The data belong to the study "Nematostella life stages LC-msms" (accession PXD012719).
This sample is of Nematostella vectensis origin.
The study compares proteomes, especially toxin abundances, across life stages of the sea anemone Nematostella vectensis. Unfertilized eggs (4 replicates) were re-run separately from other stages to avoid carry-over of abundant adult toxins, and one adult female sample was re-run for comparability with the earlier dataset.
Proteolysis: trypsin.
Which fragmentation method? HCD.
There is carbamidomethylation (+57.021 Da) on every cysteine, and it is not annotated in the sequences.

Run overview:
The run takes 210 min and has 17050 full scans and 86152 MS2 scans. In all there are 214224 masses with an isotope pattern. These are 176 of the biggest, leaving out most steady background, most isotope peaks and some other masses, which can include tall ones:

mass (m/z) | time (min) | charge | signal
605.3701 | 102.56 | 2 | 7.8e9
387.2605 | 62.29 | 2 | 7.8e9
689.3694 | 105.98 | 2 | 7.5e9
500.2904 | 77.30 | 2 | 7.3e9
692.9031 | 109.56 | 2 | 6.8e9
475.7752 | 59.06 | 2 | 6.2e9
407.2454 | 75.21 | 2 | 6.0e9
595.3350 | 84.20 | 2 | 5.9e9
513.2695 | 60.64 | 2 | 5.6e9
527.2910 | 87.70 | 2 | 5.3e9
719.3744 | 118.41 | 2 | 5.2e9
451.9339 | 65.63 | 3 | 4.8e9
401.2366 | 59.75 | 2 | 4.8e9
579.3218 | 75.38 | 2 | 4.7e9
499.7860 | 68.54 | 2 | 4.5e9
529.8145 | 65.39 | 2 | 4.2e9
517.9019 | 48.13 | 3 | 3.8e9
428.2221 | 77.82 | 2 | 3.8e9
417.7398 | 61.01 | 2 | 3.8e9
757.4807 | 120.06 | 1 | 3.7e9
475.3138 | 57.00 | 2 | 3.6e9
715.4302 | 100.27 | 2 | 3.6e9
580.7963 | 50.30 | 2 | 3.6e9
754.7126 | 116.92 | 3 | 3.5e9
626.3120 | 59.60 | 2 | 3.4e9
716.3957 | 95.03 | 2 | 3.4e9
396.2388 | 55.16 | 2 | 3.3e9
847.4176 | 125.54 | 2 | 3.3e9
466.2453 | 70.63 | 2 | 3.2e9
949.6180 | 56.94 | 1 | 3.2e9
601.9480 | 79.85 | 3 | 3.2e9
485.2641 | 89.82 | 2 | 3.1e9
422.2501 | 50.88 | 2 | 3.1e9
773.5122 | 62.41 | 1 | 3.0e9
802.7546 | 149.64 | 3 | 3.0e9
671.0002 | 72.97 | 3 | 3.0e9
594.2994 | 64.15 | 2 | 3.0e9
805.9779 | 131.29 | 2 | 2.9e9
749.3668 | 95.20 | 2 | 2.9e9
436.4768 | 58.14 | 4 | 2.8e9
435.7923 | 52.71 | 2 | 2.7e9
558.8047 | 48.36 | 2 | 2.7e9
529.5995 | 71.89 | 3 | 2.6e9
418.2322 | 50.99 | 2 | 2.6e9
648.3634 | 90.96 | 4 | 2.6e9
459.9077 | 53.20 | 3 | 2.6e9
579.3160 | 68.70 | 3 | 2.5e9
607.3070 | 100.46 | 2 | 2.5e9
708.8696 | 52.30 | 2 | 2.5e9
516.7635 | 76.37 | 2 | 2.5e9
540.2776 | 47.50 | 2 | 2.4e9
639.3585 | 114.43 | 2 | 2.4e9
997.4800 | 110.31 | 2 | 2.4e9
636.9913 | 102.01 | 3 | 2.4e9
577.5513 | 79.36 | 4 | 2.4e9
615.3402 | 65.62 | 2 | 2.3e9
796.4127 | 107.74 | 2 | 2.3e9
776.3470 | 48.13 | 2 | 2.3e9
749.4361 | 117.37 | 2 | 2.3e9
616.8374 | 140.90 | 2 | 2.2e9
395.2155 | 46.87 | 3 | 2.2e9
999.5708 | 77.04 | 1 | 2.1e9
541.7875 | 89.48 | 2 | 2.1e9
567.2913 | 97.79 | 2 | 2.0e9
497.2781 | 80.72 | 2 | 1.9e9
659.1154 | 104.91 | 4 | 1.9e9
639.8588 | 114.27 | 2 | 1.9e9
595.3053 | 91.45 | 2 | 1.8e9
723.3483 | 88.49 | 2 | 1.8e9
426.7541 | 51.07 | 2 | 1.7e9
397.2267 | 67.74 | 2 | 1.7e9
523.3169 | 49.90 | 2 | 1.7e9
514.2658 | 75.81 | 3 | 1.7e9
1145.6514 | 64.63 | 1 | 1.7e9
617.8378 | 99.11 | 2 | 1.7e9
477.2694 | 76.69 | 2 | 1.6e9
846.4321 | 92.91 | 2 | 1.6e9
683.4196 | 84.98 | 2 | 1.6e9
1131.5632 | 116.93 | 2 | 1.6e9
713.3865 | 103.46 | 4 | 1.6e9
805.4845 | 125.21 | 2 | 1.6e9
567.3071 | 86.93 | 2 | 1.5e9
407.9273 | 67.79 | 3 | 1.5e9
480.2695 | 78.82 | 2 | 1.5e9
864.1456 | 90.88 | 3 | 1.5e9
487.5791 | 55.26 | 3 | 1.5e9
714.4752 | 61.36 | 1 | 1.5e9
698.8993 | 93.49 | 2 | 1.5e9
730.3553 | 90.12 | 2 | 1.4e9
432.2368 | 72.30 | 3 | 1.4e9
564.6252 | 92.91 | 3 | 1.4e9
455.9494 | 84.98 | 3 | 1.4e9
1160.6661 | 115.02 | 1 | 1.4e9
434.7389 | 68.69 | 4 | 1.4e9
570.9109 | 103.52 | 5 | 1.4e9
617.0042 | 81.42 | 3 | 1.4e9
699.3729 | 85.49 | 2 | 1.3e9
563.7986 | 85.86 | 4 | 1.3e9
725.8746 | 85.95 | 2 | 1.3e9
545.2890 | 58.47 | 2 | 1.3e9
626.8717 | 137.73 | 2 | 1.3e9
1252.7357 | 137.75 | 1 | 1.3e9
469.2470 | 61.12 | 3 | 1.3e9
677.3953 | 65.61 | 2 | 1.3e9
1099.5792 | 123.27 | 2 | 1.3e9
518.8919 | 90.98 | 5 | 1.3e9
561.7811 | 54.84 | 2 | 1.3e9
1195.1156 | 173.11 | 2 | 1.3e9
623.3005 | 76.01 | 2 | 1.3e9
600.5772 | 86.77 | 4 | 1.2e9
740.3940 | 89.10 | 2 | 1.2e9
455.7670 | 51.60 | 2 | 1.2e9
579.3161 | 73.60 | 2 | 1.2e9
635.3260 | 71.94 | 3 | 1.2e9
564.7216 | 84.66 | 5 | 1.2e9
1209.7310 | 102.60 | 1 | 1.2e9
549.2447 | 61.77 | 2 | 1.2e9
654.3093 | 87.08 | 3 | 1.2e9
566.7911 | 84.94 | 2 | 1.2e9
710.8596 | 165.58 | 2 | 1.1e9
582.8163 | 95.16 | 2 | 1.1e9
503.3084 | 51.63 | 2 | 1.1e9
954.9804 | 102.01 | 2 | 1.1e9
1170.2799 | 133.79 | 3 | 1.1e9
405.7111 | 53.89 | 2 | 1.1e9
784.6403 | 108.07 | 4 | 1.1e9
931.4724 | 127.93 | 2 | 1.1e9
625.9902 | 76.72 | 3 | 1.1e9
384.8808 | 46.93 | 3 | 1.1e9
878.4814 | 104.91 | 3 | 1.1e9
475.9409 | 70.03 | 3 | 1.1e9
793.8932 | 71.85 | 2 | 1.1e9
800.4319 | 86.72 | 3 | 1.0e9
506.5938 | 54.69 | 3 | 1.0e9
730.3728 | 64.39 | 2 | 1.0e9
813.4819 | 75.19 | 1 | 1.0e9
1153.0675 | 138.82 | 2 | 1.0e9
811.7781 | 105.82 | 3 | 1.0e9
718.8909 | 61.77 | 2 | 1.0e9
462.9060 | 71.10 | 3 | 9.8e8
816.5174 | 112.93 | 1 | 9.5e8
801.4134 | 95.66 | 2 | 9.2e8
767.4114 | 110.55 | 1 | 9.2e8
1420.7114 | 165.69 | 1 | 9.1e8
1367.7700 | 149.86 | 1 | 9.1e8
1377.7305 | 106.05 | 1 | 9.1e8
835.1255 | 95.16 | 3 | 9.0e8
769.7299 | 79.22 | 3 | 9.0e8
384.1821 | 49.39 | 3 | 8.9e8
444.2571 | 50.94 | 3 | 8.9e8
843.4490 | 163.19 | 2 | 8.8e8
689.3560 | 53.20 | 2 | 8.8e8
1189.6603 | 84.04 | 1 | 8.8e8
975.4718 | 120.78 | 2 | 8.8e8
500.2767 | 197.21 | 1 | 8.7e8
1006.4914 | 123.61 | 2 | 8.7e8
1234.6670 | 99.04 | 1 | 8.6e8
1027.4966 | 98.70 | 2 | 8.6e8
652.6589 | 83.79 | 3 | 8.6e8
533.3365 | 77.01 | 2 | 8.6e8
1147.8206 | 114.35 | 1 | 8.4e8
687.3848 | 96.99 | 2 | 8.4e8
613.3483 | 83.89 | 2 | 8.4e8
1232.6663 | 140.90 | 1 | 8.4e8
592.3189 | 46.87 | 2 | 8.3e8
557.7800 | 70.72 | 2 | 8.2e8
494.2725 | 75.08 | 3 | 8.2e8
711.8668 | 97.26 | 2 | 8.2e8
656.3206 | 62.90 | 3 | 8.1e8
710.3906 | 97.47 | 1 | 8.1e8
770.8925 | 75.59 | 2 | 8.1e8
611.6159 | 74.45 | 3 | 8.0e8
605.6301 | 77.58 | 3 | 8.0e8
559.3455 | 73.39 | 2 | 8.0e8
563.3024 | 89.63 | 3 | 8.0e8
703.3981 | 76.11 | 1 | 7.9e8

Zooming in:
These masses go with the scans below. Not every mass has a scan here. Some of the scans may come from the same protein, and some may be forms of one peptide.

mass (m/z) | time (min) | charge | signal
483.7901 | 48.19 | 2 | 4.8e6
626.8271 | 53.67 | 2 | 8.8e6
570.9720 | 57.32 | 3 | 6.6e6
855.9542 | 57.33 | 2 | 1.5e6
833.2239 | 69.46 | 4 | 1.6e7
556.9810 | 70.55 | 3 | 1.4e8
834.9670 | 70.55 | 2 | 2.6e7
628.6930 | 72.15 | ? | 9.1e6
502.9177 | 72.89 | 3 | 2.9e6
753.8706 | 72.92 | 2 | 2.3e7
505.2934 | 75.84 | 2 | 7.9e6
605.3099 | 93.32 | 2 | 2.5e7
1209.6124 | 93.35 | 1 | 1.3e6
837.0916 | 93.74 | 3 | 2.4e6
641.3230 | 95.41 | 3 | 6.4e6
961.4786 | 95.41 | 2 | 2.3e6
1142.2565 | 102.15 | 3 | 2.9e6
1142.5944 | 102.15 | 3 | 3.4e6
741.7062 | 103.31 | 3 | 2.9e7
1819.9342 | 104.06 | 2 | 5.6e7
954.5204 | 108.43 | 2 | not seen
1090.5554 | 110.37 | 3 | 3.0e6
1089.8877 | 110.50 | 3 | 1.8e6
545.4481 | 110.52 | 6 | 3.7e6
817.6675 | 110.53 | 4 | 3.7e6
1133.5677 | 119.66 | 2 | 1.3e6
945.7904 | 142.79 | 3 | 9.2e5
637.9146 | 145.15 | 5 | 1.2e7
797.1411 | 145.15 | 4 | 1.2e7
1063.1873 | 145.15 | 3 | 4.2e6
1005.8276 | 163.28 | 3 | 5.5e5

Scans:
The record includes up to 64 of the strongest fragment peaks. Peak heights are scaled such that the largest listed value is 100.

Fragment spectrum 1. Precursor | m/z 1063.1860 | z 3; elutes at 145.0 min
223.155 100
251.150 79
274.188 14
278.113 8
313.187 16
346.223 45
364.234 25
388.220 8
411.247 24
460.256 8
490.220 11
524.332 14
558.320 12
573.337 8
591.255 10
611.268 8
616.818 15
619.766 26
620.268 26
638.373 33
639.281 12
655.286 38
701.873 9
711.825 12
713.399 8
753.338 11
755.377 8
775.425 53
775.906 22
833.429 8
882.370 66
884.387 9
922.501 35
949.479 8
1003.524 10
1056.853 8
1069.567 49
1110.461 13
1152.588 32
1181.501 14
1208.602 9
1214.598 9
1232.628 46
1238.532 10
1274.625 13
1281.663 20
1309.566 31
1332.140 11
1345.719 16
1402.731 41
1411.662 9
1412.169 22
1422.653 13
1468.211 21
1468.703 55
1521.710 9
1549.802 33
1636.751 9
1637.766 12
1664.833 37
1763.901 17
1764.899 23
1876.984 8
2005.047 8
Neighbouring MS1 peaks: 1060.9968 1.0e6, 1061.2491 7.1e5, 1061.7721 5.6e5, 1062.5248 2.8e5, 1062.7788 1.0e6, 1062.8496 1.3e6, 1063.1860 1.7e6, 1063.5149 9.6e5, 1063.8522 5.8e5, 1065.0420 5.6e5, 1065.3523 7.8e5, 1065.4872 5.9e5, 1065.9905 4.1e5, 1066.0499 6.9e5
Fragment annotation:
223.155 → a2
251.150 → b2
274.188 → y2
313.187 → int. AGAL
346.223 → b3-H2O
364.234 → b3
388.220 → y6++
411.247 → y3
490.220 → b8++
524.332 → y4
591.255 → b10++
616.818 → y9++
619.766 → b11++
620.268 → b11++ 13C
638.373 → y5
655.286 → b12++
701.873 → y11++
711.825 → b13++
753.338 → b6
775.425 → y6
882.370 → b7
922.501 → y7
1056.853 → precursor-NH3+++
1069.567 → y8
1110.461 → b9
1152.588 → y20++
1181.501 → b10
1208.602 → y21-NH3++
1232.628 → y9
1238.532 → b11
1309.566 → b12
1345.719 → y10
1402.731 → y11
1411.662 → y24++
1412.169 → y24++ 13C
1422.653 → b13
1468.211 → y25++
1468.703 → y25++ 13C
1521.710 → b14
1549.802 → y12
1636.751 → b15
1637.766 → b15 13C
1664.833 → y13
1763.901 → y14
1764.899 → y14 13C
1876.984 → y15
2005.047 → y17
Top candidate: HIICDNEPMAGALVDFGLYFFHNLHVR as its M+2 isotope (99%)

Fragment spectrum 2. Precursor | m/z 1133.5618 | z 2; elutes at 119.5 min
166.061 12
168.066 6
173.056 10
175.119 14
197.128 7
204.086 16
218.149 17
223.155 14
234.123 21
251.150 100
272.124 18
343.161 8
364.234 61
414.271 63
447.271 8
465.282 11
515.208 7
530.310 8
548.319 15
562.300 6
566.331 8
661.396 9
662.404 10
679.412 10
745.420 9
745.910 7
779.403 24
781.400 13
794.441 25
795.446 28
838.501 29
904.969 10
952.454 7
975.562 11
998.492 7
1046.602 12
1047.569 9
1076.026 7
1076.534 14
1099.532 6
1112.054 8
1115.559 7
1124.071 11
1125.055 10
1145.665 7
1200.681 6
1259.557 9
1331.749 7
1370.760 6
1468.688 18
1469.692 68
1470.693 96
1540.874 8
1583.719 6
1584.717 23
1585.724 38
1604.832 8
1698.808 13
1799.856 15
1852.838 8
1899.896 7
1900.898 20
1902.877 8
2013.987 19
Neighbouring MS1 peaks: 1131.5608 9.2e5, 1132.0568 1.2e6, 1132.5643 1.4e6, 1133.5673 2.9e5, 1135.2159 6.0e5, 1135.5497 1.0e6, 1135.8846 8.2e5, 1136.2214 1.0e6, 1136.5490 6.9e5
Fragment annotation:
173.056 → b1
218.149 → y2
272.124 → b2
343.161 → b3
414.271 → y4
515.208 → b5
745.420 → y14++
838.501 → y8
904.969 → y17++
975.562 → y9
1046.602 → y10
1125.055 → precursor-NH3++
1145.665 → y11
1331.749 → y12
1604.832 → y15
1852.838 → b17
Top candidate: [Carbamyl]-EVADGFDGTWVAHPDLVPVAK (90%)

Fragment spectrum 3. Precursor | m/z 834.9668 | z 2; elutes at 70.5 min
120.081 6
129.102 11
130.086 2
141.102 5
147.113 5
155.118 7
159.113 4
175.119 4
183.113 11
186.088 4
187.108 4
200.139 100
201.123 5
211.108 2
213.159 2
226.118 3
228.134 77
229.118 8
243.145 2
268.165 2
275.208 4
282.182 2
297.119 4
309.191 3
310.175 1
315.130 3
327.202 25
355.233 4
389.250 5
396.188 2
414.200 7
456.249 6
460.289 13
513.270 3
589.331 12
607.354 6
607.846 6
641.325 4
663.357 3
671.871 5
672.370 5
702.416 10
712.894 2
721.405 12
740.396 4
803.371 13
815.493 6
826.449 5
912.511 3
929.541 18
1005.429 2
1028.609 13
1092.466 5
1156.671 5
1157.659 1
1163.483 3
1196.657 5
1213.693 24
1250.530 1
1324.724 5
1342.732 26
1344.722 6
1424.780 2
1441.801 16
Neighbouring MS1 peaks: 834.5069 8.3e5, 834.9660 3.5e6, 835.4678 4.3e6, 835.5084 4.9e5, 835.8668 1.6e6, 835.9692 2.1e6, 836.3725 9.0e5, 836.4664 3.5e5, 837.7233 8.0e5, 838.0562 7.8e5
Fragment annotation:
129.102 → y1-H2O
130.086 → y1-NH3
147.113 → y1
186.088 → int. GQ
200.139 → a2
201.123 → int. VE-CO
211.108 → b2-NH3
213.159 → int. IV
228.134 → b2
229.118 → int. VE
243.145 → int. NK
275.208 → y2
297.119 → int. EGQ-H2O
309.191 → b3-H2O
310.175 → b3-NH3
315.130 → int. EGQ
327.202 → b3
389.250 → y3
414.200 → int. VEGQ
456.249 → b4
460.289 → y4
513.270 → b5
589.331 → y5
607.354 → y11++
641.325 → b6
663.357 → y12-NH3++
671.871 → y12++
672.370 → y12++ 13C
702.416 → y6
712.894 → y13-NH3++
721.405 → y13++
740.396 → b7
815.493 → y7
826.449 → precursor-NH3++
912.511 → y8-NH3
929.541 → y8
1028.609 → y9
1156.671 → y10
1196.657 → y11-NH3
1213.693 → y11
1324.724 → y12-H2O
1342.732 → y12
1424.780 → y13-NH3
1441.801 → y13
Top candidate: NIVEGQVNLLEANKK (99%)

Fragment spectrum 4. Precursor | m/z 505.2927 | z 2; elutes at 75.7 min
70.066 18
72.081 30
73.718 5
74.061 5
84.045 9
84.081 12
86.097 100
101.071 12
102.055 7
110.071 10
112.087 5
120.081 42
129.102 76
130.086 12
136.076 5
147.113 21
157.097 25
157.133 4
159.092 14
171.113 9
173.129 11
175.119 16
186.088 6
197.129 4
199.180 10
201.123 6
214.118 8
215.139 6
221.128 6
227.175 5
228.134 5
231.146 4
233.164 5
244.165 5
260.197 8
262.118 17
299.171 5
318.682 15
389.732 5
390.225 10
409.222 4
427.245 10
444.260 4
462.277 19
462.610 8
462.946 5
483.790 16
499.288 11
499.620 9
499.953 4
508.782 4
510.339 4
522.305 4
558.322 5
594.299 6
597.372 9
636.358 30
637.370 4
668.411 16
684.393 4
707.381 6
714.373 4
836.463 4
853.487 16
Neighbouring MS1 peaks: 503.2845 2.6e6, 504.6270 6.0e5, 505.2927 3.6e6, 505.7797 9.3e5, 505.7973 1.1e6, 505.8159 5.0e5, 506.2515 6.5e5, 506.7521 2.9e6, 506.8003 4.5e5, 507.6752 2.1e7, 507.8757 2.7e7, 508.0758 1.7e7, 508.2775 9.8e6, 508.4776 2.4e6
Fragment annotation:
84.045 → imm Q-NH3
84.081 → imm K-NH3
86.097 → imm L/I
101.071 → imm Q
110.071 → imm H
129.102 → a1
130.086 → y1-NH3
147.113 → y1
157.097 → b1
186.088 → int. GQ
199.180 → int. LL-CO
214.118 → b2
227.175 → int. LL
260.197 → y2
389.732 → y7-H2O++
390.225 → y7-NH3++
409.222 → int. ASHL
427.245 → y8++
510.339 → y4
597.372 → y5
668.411 → y6
836.463 → y8-NH3
853.487 → y8
Top candidate: [Carbamyl]-LGQASHLLK (85%); alternatively anything else (15%)

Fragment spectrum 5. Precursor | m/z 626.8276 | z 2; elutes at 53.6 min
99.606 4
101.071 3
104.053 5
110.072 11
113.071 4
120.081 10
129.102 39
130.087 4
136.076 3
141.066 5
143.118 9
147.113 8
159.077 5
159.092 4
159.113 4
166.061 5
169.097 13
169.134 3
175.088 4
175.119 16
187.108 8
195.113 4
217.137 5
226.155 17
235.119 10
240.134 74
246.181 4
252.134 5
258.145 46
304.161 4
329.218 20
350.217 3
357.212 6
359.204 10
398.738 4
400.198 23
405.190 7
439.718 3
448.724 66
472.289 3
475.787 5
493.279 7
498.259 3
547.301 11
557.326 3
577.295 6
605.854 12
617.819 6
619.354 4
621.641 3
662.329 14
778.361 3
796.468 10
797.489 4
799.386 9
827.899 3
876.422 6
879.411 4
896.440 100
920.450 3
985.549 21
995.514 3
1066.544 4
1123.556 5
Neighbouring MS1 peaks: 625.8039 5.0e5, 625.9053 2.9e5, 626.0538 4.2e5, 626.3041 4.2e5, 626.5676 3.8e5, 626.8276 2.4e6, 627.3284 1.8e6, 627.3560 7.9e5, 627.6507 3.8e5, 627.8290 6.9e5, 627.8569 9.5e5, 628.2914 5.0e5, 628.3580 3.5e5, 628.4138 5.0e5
Fragment annotation:
101.071 → imm Q
104.053 → imm M
110.072 → imm H
141.066 → int. SA-H2O
159.077 → int. SA
159.113 → a2
169.097 → b2-H2O
175.119 → y1
187.108 → b2
235.119 → int. PH
240.134 → b3-H2O
258.145 → b3
329.218 → a4
357.212 → b4
400.198 → y6++
439.718 → y7-H2O++
448.724 → y7++
498.259 → y8++
547.301 → y4
577.295 → y10++
617.819 → precursor-H2O++
662.329 → y5
799.386 → y6
879.411 → y7-NH3
896.440 → y7
995.514 → y8
1066.544 → y9
Top candidate: VSAVPHDLQMR (99%)

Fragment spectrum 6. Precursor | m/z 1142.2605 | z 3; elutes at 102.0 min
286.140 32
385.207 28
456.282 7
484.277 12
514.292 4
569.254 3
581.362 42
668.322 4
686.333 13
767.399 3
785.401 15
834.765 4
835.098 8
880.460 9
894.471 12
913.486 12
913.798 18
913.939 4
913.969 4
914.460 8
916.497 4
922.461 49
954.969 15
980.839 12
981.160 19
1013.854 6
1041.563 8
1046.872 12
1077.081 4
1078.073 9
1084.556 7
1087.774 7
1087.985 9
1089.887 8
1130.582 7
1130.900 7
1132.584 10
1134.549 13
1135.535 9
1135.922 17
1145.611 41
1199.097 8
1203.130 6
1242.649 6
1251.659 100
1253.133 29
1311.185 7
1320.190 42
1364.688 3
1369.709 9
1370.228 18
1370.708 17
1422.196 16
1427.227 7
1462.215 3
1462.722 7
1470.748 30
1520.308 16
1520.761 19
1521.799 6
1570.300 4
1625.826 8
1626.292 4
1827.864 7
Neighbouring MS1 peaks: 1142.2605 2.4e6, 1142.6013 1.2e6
Fragment annotation:
286.140 → b3
385.207 → b4
456.282 → a5
484.277 → b5
514.292 → y8++
581.362 → y4
668.322 → b7-H2O
686.333 → b7
767.399 → b8-H2O
785.401 → b8
894.471 → a9
916.497 → y15++
922.461 → b9
1041.563 → y17++
1046.872 → y27+++
1077.081 → y18++
1089.887 → y28+++
1134.549 → b11
1135.922 → precursor-H2O+++
1145.611 → y19++
1199.097 → b22++
1203.130 → y20++
1242.649 → y21-H2O++
1251.659 → y21++
1311.185 → y22-H2O++
1320.190 → y22++
1364.688 → b25++
1369.709 → y23++
1422.196 → b26++
1427.227 → y24++
1462.215 → y25-NH3++
1462.722 → y25-NH3++ 13C
1470.748 → y25++
1625.826 → y28-NH3++
Top candidate: GVEVVSDVHPDHAHILSYQALEFLADLHRR as its M+1 isotope (99%)

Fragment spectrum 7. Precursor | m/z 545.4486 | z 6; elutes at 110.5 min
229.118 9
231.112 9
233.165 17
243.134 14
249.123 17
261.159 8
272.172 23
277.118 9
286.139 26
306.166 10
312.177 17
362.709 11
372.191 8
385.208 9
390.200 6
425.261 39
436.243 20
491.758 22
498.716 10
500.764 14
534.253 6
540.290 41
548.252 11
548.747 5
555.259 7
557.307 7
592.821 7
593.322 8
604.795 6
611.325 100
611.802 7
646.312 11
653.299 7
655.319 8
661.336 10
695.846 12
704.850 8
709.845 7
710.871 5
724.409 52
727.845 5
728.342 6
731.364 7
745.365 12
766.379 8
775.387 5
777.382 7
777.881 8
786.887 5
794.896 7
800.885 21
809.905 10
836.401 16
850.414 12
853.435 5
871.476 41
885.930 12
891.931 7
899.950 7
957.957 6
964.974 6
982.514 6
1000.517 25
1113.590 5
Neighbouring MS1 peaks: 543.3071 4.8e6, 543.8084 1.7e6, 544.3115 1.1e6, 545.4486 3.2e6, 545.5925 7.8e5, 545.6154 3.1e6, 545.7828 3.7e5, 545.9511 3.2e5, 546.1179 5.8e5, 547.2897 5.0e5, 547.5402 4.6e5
Fragment annotation:
229.118 → int. VE
233.165 → int. FL-CO
243.134 → int. LE
249.123 → int. EF-CO
261.159 → int. FL
277.118 → int. EF
286.139 → b3
306.166 → y5++
312.177 → y2
362.709 → y6++
372.191 → int. LEF-H2O
385.208 → b4
390.200 → int. LEF
425.261 → y3
436.243 → y7++
491.758 → y8-H2O++
500.764 → y8++
540.290 → y4
557.307 → y9++
592.821 → y10++
593.322 → y10++ 13C
611.325 → y5
724.409 → y6
853.435 → b16++
871.476 → y7
982.514 → y8-H2O
1000.517 → y8
Top candidate: GVEVVSDVHPDHAHILSYQALEFLADLHR (90%)

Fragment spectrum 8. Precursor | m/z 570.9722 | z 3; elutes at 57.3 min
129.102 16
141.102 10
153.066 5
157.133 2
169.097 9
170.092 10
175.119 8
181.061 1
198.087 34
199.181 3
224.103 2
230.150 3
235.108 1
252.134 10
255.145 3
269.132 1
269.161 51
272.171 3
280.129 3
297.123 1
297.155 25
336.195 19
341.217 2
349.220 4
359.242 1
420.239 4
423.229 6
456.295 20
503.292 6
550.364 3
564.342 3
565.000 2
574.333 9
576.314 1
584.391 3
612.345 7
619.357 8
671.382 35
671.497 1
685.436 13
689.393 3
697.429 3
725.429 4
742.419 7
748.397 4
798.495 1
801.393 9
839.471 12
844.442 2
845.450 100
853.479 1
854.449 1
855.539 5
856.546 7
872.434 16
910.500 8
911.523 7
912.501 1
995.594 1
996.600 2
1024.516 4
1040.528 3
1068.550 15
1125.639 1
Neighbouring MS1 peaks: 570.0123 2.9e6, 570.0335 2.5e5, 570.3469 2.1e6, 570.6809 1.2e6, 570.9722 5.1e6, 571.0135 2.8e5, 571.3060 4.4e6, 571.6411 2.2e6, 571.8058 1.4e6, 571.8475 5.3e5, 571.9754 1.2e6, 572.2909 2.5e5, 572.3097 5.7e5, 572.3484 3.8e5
Fragment annotation:
175.119 → y1
297.155 → int. PAQ
336.195 → y6++
420.239 → y8++
503.292 → y4
574.333 → y5
671.382 → y6
742.419 → y7
801.393 → b7
839.471 → y8
844.442 → a8
872.434 → b8
910.500 → y9
1040.528 → b10
Top candidate: KVTEIDDAPAPAQLSR (90%)

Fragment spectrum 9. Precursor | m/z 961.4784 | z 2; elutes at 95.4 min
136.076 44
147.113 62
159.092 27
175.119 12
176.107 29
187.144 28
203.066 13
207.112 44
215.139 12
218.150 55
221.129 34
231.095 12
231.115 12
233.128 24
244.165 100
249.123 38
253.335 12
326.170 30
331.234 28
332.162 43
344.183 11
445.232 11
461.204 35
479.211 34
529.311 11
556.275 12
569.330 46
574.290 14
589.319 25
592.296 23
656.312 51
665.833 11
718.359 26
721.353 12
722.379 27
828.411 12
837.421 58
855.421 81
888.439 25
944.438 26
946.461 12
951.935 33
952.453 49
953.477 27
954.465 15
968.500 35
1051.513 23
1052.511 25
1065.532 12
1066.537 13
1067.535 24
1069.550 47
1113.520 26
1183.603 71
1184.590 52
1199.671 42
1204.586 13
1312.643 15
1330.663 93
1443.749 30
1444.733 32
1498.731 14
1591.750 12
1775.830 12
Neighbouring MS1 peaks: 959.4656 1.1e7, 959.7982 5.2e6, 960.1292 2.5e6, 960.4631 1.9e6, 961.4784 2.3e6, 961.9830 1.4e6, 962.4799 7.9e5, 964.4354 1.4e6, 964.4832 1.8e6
Fragment annotation:
147.113 → y1
187.144 → int. TL-CO
215.139 → int. TL
218.150 → y2
221.129 → a2
231.095 → int. TE
231.115 → b2-H2O
249.123 → b2
326.170 → int. TEL-H2O
331.234 → y3
332.162 → b3-H2O
344.183 → int. TEL
445.232 → int. TTEL
461.204 → b4-H2O
479.211 → b4
574.290 → b5-H2O
589.319 → y5
592.296 → b5
665.833 → y11++
718.359 → y6
721.353 → b6-H2O
722.379 → y12++
828.411 → y14-H2O++
837.421 → y14++
855.421 → y7
888.439 → b15++
954.465 → b8
968.500 → y8
1052.511 → y9-NH3
1067.535 → b9
1069.550 → y9
1183.603 → y10
1204.586 → b10
1312.643 → y11-H2O
1330.663 → y11
1443.749 → y12
1591.750 → b13
1775.830 → b15
Top candidate: FTTELFNTLHEEELAK (99%)

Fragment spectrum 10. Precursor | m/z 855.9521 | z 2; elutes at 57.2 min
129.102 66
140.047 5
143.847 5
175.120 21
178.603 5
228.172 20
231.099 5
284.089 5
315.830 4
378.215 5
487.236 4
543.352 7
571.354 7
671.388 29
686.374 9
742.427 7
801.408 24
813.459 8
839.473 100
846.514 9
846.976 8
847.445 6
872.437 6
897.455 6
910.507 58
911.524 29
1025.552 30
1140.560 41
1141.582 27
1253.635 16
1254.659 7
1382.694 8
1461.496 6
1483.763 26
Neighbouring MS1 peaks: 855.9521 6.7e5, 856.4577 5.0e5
Same neutral mass as scan 8, at another charge and at about the same time. Shared peaks include that scan's b7, b8, y1, y6, y7, y8 and y9.
Fragment annotation:
175.120 → y1
228.172 → b2
231.099 → int. TE
543.352 → a5
571.354 → b5
671.388 → y6
686.374 → b6
742.427 → y7
801.408 → b7
839.473 → y8
847.445 → precursor-NH3++
872.437 → b8
910.507 → y9
1025.552 → y10
1140.560 → y11
1253.635 → y12
1382.694 → y13
1483.763 → y14
Top candidate: KVTEIDDAPAPAQLSR (99%)

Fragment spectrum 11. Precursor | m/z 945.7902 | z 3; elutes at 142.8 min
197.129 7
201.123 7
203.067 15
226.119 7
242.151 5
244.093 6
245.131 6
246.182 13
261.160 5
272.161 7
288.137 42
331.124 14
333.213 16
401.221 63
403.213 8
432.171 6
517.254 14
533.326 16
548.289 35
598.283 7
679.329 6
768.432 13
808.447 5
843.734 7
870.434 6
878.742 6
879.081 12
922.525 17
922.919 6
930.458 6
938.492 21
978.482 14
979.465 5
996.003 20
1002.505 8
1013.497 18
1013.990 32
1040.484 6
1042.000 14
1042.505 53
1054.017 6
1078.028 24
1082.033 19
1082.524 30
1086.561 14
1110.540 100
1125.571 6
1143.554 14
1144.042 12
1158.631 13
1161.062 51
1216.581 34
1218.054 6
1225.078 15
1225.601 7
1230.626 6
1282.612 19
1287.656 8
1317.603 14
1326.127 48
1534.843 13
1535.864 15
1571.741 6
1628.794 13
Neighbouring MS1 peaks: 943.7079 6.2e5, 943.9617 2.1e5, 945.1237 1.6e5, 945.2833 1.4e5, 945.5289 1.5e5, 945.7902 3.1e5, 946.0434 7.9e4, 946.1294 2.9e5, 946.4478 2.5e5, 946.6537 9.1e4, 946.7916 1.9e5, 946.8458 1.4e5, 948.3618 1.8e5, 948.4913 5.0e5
Fragment annotation:
246.182 → y2
272.161 → b3
331.124 → int. SDQ
333.213 → y3
432.171 → int. SDQT
533.326 → y5
598.283 → b6-H2O
808.447 → y14++
938.492 → y16++
996.003 → y17++
1082.033 → y19++
1110.540 → y20++
1161.062 → y21++
1216.581 → y22-NH3++
1225.078 → y22++
1282.612 → y23++
1317.603 → y24-NH3++
1326.127 → y24++
Top candidate: AISDQTGGDDMEELERELEALSLSVK (90%)

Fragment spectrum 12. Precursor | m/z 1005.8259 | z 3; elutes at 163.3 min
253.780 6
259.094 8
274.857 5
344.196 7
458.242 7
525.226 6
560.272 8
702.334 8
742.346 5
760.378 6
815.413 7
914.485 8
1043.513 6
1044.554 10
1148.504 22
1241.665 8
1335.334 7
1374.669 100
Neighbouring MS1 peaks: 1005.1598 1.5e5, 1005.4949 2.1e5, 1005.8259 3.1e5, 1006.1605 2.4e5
Fragment annotation:
259.094 → int. EE
458.242 → b4
560.272 → int. PAYEV
702.334 → y6
742.346 → b7-NH3
815.413 → y7
914.485 → y8
1043.513 → y9
1374.669 → y12
Top candidate: QMVVSDVM[Oxidation]EEFLTIPAYEVLCNPSPK as its M+3 isotope (55%); alternatively anything else (45%)

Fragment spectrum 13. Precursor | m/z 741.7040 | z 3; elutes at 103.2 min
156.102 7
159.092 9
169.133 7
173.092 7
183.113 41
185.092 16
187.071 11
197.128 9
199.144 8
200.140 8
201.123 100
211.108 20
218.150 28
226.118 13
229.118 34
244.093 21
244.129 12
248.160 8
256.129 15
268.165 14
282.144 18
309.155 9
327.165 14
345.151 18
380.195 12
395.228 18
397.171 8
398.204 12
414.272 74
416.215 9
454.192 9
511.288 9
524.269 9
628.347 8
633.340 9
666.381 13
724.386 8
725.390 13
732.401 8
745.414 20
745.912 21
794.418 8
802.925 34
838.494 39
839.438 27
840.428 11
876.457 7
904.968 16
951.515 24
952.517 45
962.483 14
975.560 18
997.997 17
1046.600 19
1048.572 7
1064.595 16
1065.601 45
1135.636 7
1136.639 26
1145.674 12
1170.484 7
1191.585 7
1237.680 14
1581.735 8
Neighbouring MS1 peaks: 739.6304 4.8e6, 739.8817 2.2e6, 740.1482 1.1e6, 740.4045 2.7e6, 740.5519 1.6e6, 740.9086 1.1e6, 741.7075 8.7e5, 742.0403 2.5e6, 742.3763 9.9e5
Relative to scan 2, the neutral mass is about 43.02 Da lighter. Recurring here: that scan's y2, y4, y8, y9, y10, y11, y14++ and y17++.
Fragment annotation:
159.092 → imm W
169.133 → int. VP-CO
187.071 → int. AD
197.128 → int. VP
200.140 → y2-H2O
201.123 → a2
211.108 → b2-H2O
218.150 → y2
229.118 → b2
244.093 → int. ADG
268.165 → int. PVA
282.144 → b3-H2O
397.171 → b4-H2O
414.272 → y4
454.192 → b5-H2O
666.381 → y12++
745.414 → y14++
745.912 → y14++ 13C
794.418 → y15-NH3++
802.925 → y15++
838.494 → y8
876.457 → y16++
904.968 → y17++
962.483 → y18++
975.560 → y9
997.997 → y19++
1046.600 → y10
1145.674 → y11
Top candidate: EVADGFDGTWVAHPDLVPVAK (99%)

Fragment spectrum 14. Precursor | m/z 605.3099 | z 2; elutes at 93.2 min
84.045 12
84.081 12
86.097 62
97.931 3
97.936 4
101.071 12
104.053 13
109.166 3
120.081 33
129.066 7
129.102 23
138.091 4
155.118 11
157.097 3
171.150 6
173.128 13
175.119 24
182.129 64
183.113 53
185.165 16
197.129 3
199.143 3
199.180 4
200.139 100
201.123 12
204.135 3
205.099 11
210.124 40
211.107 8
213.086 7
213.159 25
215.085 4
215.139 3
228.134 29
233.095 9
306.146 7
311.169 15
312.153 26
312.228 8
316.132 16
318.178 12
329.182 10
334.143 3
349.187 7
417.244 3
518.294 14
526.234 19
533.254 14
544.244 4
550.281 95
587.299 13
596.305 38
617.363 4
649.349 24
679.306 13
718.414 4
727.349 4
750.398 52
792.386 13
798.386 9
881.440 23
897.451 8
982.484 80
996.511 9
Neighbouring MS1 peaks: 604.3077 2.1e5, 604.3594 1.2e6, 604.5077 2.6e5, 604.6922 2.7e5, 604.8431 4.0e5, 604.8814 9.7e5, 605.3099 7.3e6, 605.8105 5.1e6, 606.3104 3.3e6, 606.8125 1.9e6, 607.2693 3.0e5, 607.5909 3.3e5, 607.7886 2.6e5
Fragment annotation:
84.045 → imm Q-NH3
101.071 → a1
104.053 → imm M
120.081 → imm F
173.128 → int. VT-CO
175.119 → y1
183.113 → int. VT-H2O
197.129 → int. VP
200.139 → a2
201.123 → int. VT
205.099 → int. TM-CO
210.124 → b2-H2O
211.107 → b2-NH3
215.085 → int. TM-H2O
228.134 → b2
233.095 → int. TM
311.169 → b3-H2O
312.153 → b3-NH3
316.132 → int. TMT-H2O
329.182 → b3
334.143 → int. TMT
533.254 → y4-NH3
544.244 → b5-NH3
550.281 → y4
596.305 → precursor-H2O++
649.349 → y5
750.398 → y6
881.440 → y7
982.484 → y8
Top candidate: QVTMTVPFMR (99%)

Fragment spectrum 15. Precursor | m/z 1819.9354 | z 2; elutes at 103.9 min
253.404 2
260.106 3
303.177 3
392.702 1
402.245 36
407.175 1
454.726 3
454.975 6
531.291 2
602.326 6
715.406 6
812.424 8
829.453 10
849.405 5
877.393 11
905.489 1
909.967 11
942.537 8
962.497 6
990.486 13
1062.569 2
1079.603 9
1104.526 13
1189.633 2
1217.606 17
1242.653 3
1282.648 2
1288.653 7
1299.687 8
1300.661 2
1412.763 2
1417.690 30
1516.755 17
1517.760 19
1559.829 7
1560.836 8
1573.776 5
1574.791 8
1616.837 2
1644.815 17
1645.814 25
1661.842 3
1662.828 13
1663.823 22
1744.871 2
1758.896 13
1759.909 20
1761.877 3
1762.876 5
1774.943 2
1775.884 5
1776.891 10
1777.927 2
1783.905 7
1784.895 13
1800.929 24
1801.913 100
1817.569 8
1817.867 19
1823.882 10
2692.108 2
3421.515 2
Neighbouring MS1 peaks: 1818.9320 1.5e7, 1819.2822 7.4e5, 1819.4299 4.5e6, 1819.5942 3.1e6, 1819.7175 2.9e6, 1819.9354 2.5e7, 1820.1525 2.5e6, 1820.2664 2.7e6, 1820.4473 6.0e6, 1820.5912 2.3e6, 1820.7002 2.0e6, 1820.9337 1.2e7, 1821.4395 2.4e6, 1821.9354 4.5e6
Fragment annotation: none
Top candidate: no reliable match

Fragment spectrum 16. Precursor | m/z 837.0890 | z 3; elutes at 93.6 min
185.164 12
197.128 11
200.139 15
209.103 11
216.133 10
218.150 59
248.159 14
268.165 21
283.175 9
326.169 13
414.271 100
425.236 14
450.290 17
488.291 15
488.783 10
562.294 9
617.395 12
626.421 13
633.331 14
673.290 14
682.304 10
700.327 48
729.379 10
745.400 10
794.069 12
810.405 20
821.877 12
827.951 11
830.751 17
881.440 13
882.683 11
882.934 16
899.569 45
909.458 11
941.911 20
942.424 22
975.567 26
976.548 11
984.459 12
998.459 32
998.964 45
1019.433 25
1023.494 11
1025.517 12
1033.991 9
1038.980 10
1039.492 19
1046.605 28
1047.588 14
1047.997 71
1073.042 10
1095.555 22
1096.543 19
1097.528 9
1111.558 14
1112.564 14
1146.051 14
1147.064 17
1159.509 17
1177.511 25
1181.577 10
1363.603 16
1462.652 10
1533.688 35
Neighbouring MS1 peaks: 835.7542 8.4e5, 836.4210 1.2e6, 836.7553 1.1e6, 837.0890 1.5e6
Fragment annotation:
197.128 → int. VP
200.139 → y2-H2O
209.103 → int. AH
218.150 → y2
268.165 → int. PVA
326.169 → int. PDL
414.271 → y4
425.236 → int. PDLV
488.291 → y9++
626.421 → y6
673.290 → b12-H2O++
682.304 → b12++
700.327 → b6
745.400 → y14++
830.751 → precursor-H2O+++
941.911 → b17++
975.567 → y9
998.459 → b18++
998.964 → b18++ 13C
1019.433 → b9
1038.980 → b19-H2O++
1039.492 → b19-NH3++
1046.605 → y10
1047.997 → b19++
1096.543 → b20++
1146.051 → b21++
1159.509 → b11-H2O
1177.511 → b11
1181.577 → b22++
1363.603 → b12
1462.652 → b13
1533.688 → b14
Top candidate: EREVADGFDGTWVAHPDLVPVAK as its M+1 isotope (98%)

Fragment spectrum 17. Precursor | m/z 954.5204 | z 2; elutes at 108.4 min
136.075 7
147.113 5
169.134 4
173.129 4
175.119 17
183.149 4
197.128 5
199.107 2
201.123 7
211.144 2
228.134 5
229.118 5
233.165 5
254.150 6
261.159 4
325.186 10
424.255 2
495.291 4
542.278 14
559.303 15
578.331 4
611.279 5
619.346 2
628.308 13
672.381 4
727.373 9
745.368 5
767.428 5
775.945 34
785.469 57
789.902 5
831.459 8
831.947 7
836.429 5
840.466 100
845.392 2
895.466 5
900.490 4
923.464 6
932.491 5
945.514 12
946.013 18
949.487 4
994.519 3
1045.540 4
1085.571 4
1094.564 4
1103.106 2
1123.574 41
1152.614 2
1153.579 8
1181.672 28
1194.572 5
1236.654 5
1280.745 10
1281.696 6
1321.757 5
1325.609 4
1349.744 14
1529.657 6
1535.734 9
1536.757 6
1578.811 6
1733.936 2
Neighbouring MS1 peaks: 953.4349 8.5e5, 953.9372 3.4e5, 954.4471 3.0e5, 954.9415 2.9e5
Fragment annotation:
169.134 → int. VP-CO
175.119 → y1
183.149 → int. PI-CO
197.128 → int. VP
201.123 → a2
211.144 → int. PI
229.118 → b2
254.150 → int. PVG
542.278 → y5-NH3
559.303 → y5
611.279 → b5-NH3
628.308 → b5
672.381 → y6
727.373 → b6
767.428 → y14-NH3++
775.945 → y14++
785.469 → y7
831.459 → y15-H2O++
831.947 → y15-NH3++
840.466 → y15++
900.490 → y8
945.514 → precursor-H2O++
946.013 → precursor-NH3++
1123.574 → b10
1181.672 → y11
1236.654 → b11
1280.745 → y12
1349.744 → b12
1733.936 → b16
Top candidate: IDENRVPIADLIPVGMR (75%); alternatively anything else (25%)

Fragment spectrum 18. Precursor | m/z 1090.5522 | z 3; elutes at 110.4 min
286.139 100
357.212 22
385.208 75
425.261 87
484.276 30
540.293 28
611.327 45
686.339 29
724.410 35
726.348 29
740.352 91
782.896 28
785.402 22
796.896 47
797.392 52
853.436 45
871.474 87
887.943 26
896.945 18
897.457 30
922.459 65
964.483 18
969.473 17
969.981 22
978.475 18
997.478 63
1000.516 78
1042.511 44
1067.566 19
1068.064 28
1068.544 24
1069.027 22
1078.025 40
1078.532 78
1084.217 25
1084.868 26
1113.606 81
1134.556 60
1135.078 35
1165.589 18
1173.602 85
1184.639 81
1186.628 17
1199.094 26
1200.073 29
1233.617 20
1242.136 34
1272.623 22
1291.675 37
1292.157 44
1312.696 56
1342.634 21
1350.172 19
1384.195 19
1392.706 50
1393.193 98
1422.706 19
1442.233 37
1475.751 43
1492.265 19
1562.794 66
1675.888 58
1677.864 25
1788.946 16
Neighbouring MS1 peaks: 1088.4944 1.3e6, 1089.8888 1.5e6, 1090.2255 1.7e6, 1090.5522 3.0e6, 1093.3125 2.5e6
Fragment annotation:
286.139 → b3
357.212 → a4
385.208 → b4
425.261 → y3
484.276 → b5
540.293 → y4
611.327 → y5
686.339 → b7
724.410 → y6
740.352 → b14++
785.402 → b8
796.896 → b15++
797.392 → b15++ 13C
853.436 → b16++
871.474 → y7
887.943 → b17-H2O++
896.945 → b17++
922.459 → b9
969.473 → b18-H2O++
969.981 → b18-H2O++ 13C
978.475 → b18++
1000.516 → y8
1042.511 → b19++
1067.566 → y18++
1068.064 → y18++ 13C
1069.027 → b20-H2O++
1078.025 → b20++
1078.532 → b20++ 13C
1084.217 → precursor-NH3+++
1113.606 → y9
1134.556 → b11
1173.602 → y20++
1184.639 → y10
1199.094 → b22++
1233.617 → y21-NH3++
1242.136 → y21++
1272.623 → b23++
1291.675 → y22++
1312.696 → y11
1342.634 → b13
1384.195 → y24-NH3++
1392.706 → y24++
1442.233 → y25++
1475.751 → y12
1562.794 → y13
1675.888 → y14
1788.946 → y15
Top candidate: GVEVVSDVHPDHAHILSYQALEFLADLHR as its M+2 isotope (99%)

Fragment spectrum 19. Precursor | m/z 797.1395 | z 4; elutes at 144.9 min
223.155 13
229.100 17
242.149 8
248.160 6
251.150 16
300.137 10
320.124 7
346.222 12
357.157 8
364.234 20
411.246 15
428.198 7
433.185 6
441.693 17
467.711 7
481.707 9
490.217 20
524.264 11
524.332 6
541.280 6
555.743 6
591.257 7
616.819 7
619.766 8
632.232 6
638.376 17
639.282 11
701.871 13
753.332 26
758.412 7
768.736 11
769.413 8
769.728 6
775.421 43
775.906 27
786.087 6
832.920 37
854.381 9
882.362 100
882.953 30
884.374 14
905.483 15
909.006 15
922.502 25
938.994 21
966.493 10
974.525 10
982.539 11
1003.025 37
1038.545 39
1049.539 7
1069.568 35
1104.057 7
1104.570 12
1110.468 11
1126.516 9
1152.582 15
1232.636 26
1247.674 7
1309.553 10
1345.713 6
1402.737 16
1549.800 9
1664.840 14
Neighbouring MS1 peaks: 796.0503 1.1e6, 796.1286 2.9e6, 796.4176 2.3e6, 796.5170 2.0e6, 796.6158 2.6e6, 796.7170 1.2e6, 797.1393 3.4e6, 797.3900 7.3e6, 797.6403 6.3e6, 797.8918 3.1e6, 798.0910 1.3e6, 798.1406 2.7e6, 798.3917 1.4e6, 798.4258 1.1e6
Fragment annotation:
223.155 → a2
229.100 → int. PM
242.149 → int. GAL
251.150 → b2
300.137 → int. PMA
320.124 → int. DFG
346.222 → b3-H2O
357.157 → int. PMAG
364.234 → b3
411.246 → y3
428.198 → int. PMAGA
433.185 → b7-NH3++
441.693 → b7++
481.707 → b8-NH3++
490.217 → b8++
524.264 → b4
524.332 → y4
541.280 → int. PMAGAL
555.743 → b9++
591.257 → b10++
616.819 → y9++
619.766 → b11++
638.376 → y5
639.282 → b5
701.871 → y11++
753.332 → b6
758.412 → y6-NH3
768.736 → y20+++
775.421 → y6
832.920 → y13++
854.381 → a7
882.362 → b7
905.483 → y7-NH3
922.502 → y7
938.994 → y15++
974.525 → y16++
1003.025 → y17++
1038.545 → y18++
1069.568 → y8
1104.057 → y19++
1110.468 → b9
1152.582 → y20++
1232.636 → y9
1309.553 → b12
1345.713 → y10
1402.737 → y11
1549.800 → y12
1664.840 → y13
Top candidate: HIICDNEPMAGALVDFGLYFFHNLHVR (99%)

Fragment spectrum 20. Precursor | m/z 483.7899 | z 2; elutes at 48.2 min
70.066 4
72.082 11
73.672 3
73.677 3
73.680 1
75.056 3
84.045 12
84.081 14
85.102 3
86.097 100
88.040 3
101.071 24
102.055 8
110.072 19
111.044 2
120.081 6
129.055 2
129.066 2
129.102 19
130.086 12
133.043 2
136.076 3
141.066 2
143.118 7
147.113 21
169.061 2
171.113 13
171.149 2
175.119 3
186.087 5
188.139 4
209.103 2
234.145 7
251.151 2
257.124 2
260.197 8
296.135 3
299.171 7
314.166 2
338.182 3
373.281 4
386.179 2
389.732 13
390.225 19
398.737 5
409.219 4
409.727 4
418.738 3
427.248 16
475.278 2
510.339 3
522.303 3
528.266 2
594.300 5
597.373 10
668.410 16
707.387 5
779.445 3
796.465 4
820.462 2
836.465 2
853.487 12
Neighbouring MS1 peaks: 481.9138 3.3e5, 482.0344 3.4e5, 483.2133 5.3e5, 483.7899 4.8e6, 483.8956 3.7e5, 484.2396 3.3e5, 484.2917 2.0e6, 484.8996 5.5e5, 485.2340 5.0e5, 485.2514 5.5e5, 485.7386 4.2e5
Compared with scan 4, this peptide measures about 43.01 Da lighter. The peaks in common include scan 4's y1, y2, y4, y5, y6, y8 and y8++. Shifted by that mass: scan 4's b2 to 171.113.
Fragment annotation:
84.045 → imm Q-NH3
84.081 → imm K-NH3
86.097 → imm L/I
101.071 → imm Q
110.072 → imm H
129.102 → y1-H2O
130.086 → y1-NH3
143.118 → a2
147.113 → y1
171.113 → b2
186.087 → int. GQ
251.151 → int. HL
257.124 → int. GQA
260.197 → y2
296.135 → int. ASH
299.171 → b3
338.182 → int. SHL
373.281 → y3
389.732 → y7-H2O++
390.225 → y7-NH3++
398.737 → y7++
409.219 → int. ASHL
418.738 → y8-NH3++
427.248 → y8++
475.278 → precursor-NH3++
510.339 → y4
594.300 → b6
597.373 → y5
668.410 → y6
707.387 → b7
779.445 → y7-NH3
796.465 → y7
820.462 → b8
836.465 → y8-NH3
853.487 → y8
Top candidate: LGQASHLLK (99%)

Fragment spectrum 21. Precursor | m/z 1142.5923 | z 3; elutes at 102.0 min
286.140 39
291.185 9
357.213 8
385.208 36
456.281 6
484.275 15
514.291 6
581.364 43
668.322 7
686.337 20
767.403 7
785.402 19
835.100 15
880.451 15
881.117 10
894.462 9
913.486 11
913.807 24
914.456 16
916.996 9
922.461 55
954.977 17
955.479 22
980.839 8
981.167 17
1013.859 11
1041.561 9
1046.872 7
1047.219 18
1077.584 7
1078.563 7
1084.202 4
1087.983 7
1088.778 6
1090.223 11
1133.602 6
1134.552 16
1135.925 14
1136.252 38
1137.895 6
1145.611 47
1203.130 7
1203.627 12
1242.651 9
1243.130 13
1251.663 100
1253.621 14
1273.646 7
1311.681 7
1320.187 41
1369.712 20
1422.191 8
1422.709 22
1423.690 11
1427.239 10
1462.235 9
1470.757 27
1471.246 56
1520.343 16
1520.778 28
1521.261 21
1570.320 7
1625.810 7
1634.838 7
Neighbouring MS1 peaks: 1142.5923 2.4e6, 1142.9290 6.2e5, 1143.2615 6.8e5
Fragment annotation:
286.140 → b3
291.185 → y4++
357.213 → a4
385.208 → b4
456.281 → a5
484.275 → b5
514.291 → y8++
581.364 → y4
668.322 → b7-H2O
686.337 → b7
767.403 → b8-H2O
785.402 → b8
894.462 → a9
922.461 → b9
1041.561 → y17++
1046.872 → y27+++
1134.552 → b11
1135.925 → precursor-H2O+++
1136.252 → precursor-NH3+++
1145.611 → y19++
1203.130 → y20++
1203.627 → y20++ 13C
1242.651 → y21-H2O++
1243.130 → y21-NH3++
1251.663 → y21++
1311.681 → y22-NH3++
1320.187 → y22++
1369.712 → y23++
1422.191 → b26++
1427.239 → y24++
1462.235 → y25-NH3++
1470.757 → y25++
1625.810 → y28-NH3++
Top candidate: GVEVVSDVHPDHAHILSYQALEFLADLHRR as its M+2 isotope (90%)

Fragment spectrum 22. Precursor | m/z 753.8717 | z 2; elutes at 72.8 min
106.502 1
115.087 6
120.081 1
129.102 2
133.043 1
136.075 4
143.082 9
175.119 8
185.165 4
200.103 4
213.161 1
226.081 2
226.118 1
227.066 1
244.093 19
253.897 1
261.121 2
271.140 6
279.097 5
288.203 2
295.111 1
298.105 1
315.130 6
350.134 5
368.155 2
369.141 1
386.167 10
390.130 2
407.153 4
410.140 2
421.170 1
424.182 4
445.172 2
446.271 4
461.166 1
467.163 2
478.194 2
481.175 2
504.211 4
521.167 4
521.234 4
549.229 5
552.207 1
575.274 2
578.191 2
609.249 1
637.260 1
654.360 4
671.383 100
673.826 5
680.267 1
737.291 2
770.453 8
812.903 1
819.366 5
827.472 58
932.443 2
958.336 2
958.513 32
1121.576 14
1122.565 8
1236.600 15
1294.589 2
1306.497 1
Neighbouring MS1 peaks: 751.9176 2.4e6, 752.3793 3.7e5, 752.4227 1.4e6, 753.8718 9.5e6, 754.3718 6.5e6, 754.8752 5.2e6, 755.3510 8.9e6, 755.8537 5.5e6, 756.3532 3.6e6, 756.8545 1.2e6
Fragment annotation:
115.087 → a2
136.075 → imm Y
143.082 → b2
175.119 → y1
200.103 → int. AQ
226.118 → int. PQ
244.093 → int. QD
271.140 → b3
279.097 → int. DY
288.203 → y2
295.111 → int. YM
315.130 → int. AQD
368.155 → b4-H2O
369.141 → b4-NH3
386.167 → b4
407.153 → int. QDY
410.140 → int. DYM
446.271 → y4
478.194 → int. AQDY
521.234 → a5
549.229 → b5
654.360 → y6-NH3
671.383 → y6
673.826 → y12-H2O++
680.267 → b6
737.291 → b7
770.453 → y7
827.472 → y8
958.513 → y9
1121.576 → y10
1236.600 → y11
Top candidate: AAQDYMGVPQGTIR (99%)

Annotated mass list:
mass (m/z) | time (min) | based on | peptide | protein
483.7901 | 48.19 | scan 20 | LGQASHLLK | Malate synthase (A7RM90)
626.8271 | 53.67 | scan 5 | VSAVPHDLQMR | Malate synthase (A7RM90)
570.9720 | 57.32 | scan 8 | KVTEIDDAPAPAQLSR | Casein kinase substrate phosphoprotein PP28 domain-containing protein (A7S8B5)
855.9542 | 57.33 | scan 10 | KVTEIDDAPAPAQLSR | Casein kinase substrate phosphoprotein PP28 domain-containing protein (A7S8B5)
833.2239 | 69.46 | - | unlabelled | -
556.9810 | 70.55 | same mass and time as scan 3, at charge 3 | NIVEGQVNLLEANKK | Malate synthase (A7RM90)
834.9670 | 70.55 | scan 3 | NIVEGQVNLLEANKK | Malate synthase (A7RM90)
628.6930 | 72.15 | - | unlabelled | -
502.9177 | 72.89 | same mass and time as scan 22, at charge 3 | AAQDYMGVPQGTIR | Malate synthase (A7RM90)
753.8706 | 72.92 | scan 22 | AAQDYMGVPQGTIR | Malate synthase (A7RM90)
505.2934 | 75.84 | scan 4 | [Carbamyl]-LGQASHLLK | Malate synthase (A7RM90)
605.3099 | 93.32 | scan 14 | QVTMTVPFMR | Malate synthase (A7RM90)
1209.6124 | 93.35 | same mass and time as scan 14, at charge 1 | QVTMTVPFMR | Malate synthase (A7RM90)
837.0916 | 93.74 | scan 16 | EREVADGFDGTWVAHPDLVPVAK as its M+1 isotope | Malate synthase (A7RM90)
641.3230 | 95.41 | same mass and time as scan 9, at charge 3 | FTTELFNTLHEEELAK | Malate synthase (A7RM90)
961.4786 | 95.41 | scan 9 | FTTELFNTLHEEELAK | Malate synthase (A7RM90)
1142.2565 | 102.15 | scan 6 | GVEVVSDVHPDHAHILSYQALEFLADLHRR as its M+1 isotope | Malate synthase (A7RM90)
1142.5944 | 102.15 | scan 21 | GVEVVSDVHPDHAHILSYQALEFLADLHRR as its M+2 isotope | Malate synthase (A7RM90)
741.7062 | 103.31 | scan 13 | EVADGFDGTWVAHPDLVPVAK | Malate synthase (A7RM90)
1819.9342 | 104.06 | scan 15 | unlabelled | -
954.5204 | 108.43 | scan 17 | IDENRVPIADLIPVGMR (uncertain) | -
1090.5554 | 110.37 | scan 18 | GVEVVSDVHPDHAHILSYQALEFLADLHR as its M+2 isotope | Malate synthase (A7RM90)
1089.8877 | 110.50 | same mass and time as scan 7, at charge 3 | GVEVVSDVHPDHAHILSYQALEFLADLHR | Malate synthase (A7RM90)
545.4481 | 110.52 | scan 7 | GVEVVSDVHPDHAHILSYQALEFLADLHR | Malate synthase (A7RM90)
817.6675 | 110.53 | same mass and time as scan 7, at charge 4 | GVEVVSDVHPDHAHILSYQALEFLADLHR | Malate synthase (A7RM90)
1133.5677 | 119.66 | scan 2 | [Carbamyl]-EVADGFDGTWVAHPDLVPVAK | Malate synthase (A7RM90)
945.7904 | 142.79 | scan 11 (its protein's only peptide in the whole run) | AISDQTGGDDMEELERELEALSLSVK | Charged multivesicular body protein 7 (A7RIA4) (rests on one peptide)
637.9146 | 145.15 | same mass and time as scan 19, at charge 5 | HIICDNEPMAGALVDFGLYFFHNLHVR | Malate synthase (A7RM90)
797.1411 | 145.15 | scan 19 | HIICDNEPMAGALVDFGLYFFHNLHVR | Malate synthase (A7RM90)
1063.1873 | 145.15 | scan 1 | HIICDNEPMAGALVDFGLYFFHNLHVR as its M+2 isotope | Malate synthase (A7RM90)
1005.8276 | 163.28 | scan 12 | QMVVSDVM[Oxidation]EEFLTIPAYEVLCNPSPK as its M+3 isotope (uncertain) | Malate synthase (A7RM90), if the peptide is right

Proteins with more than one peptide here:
- Scans 1, 2, 3, 4, 5, 6, 7, 9, 13, 14, 16, 18, 19, 20, 21 and 22: 11 peptides of Malate synthase (NEMVEDRAFT_v1g160432, A7RM90). These scans cover residues 8-37, 75-85, 123-137, 171-197, 226-239, 295-304, 350-372, 471-486 and 495-503 of its 530 residues. Scan 12 may belong here too.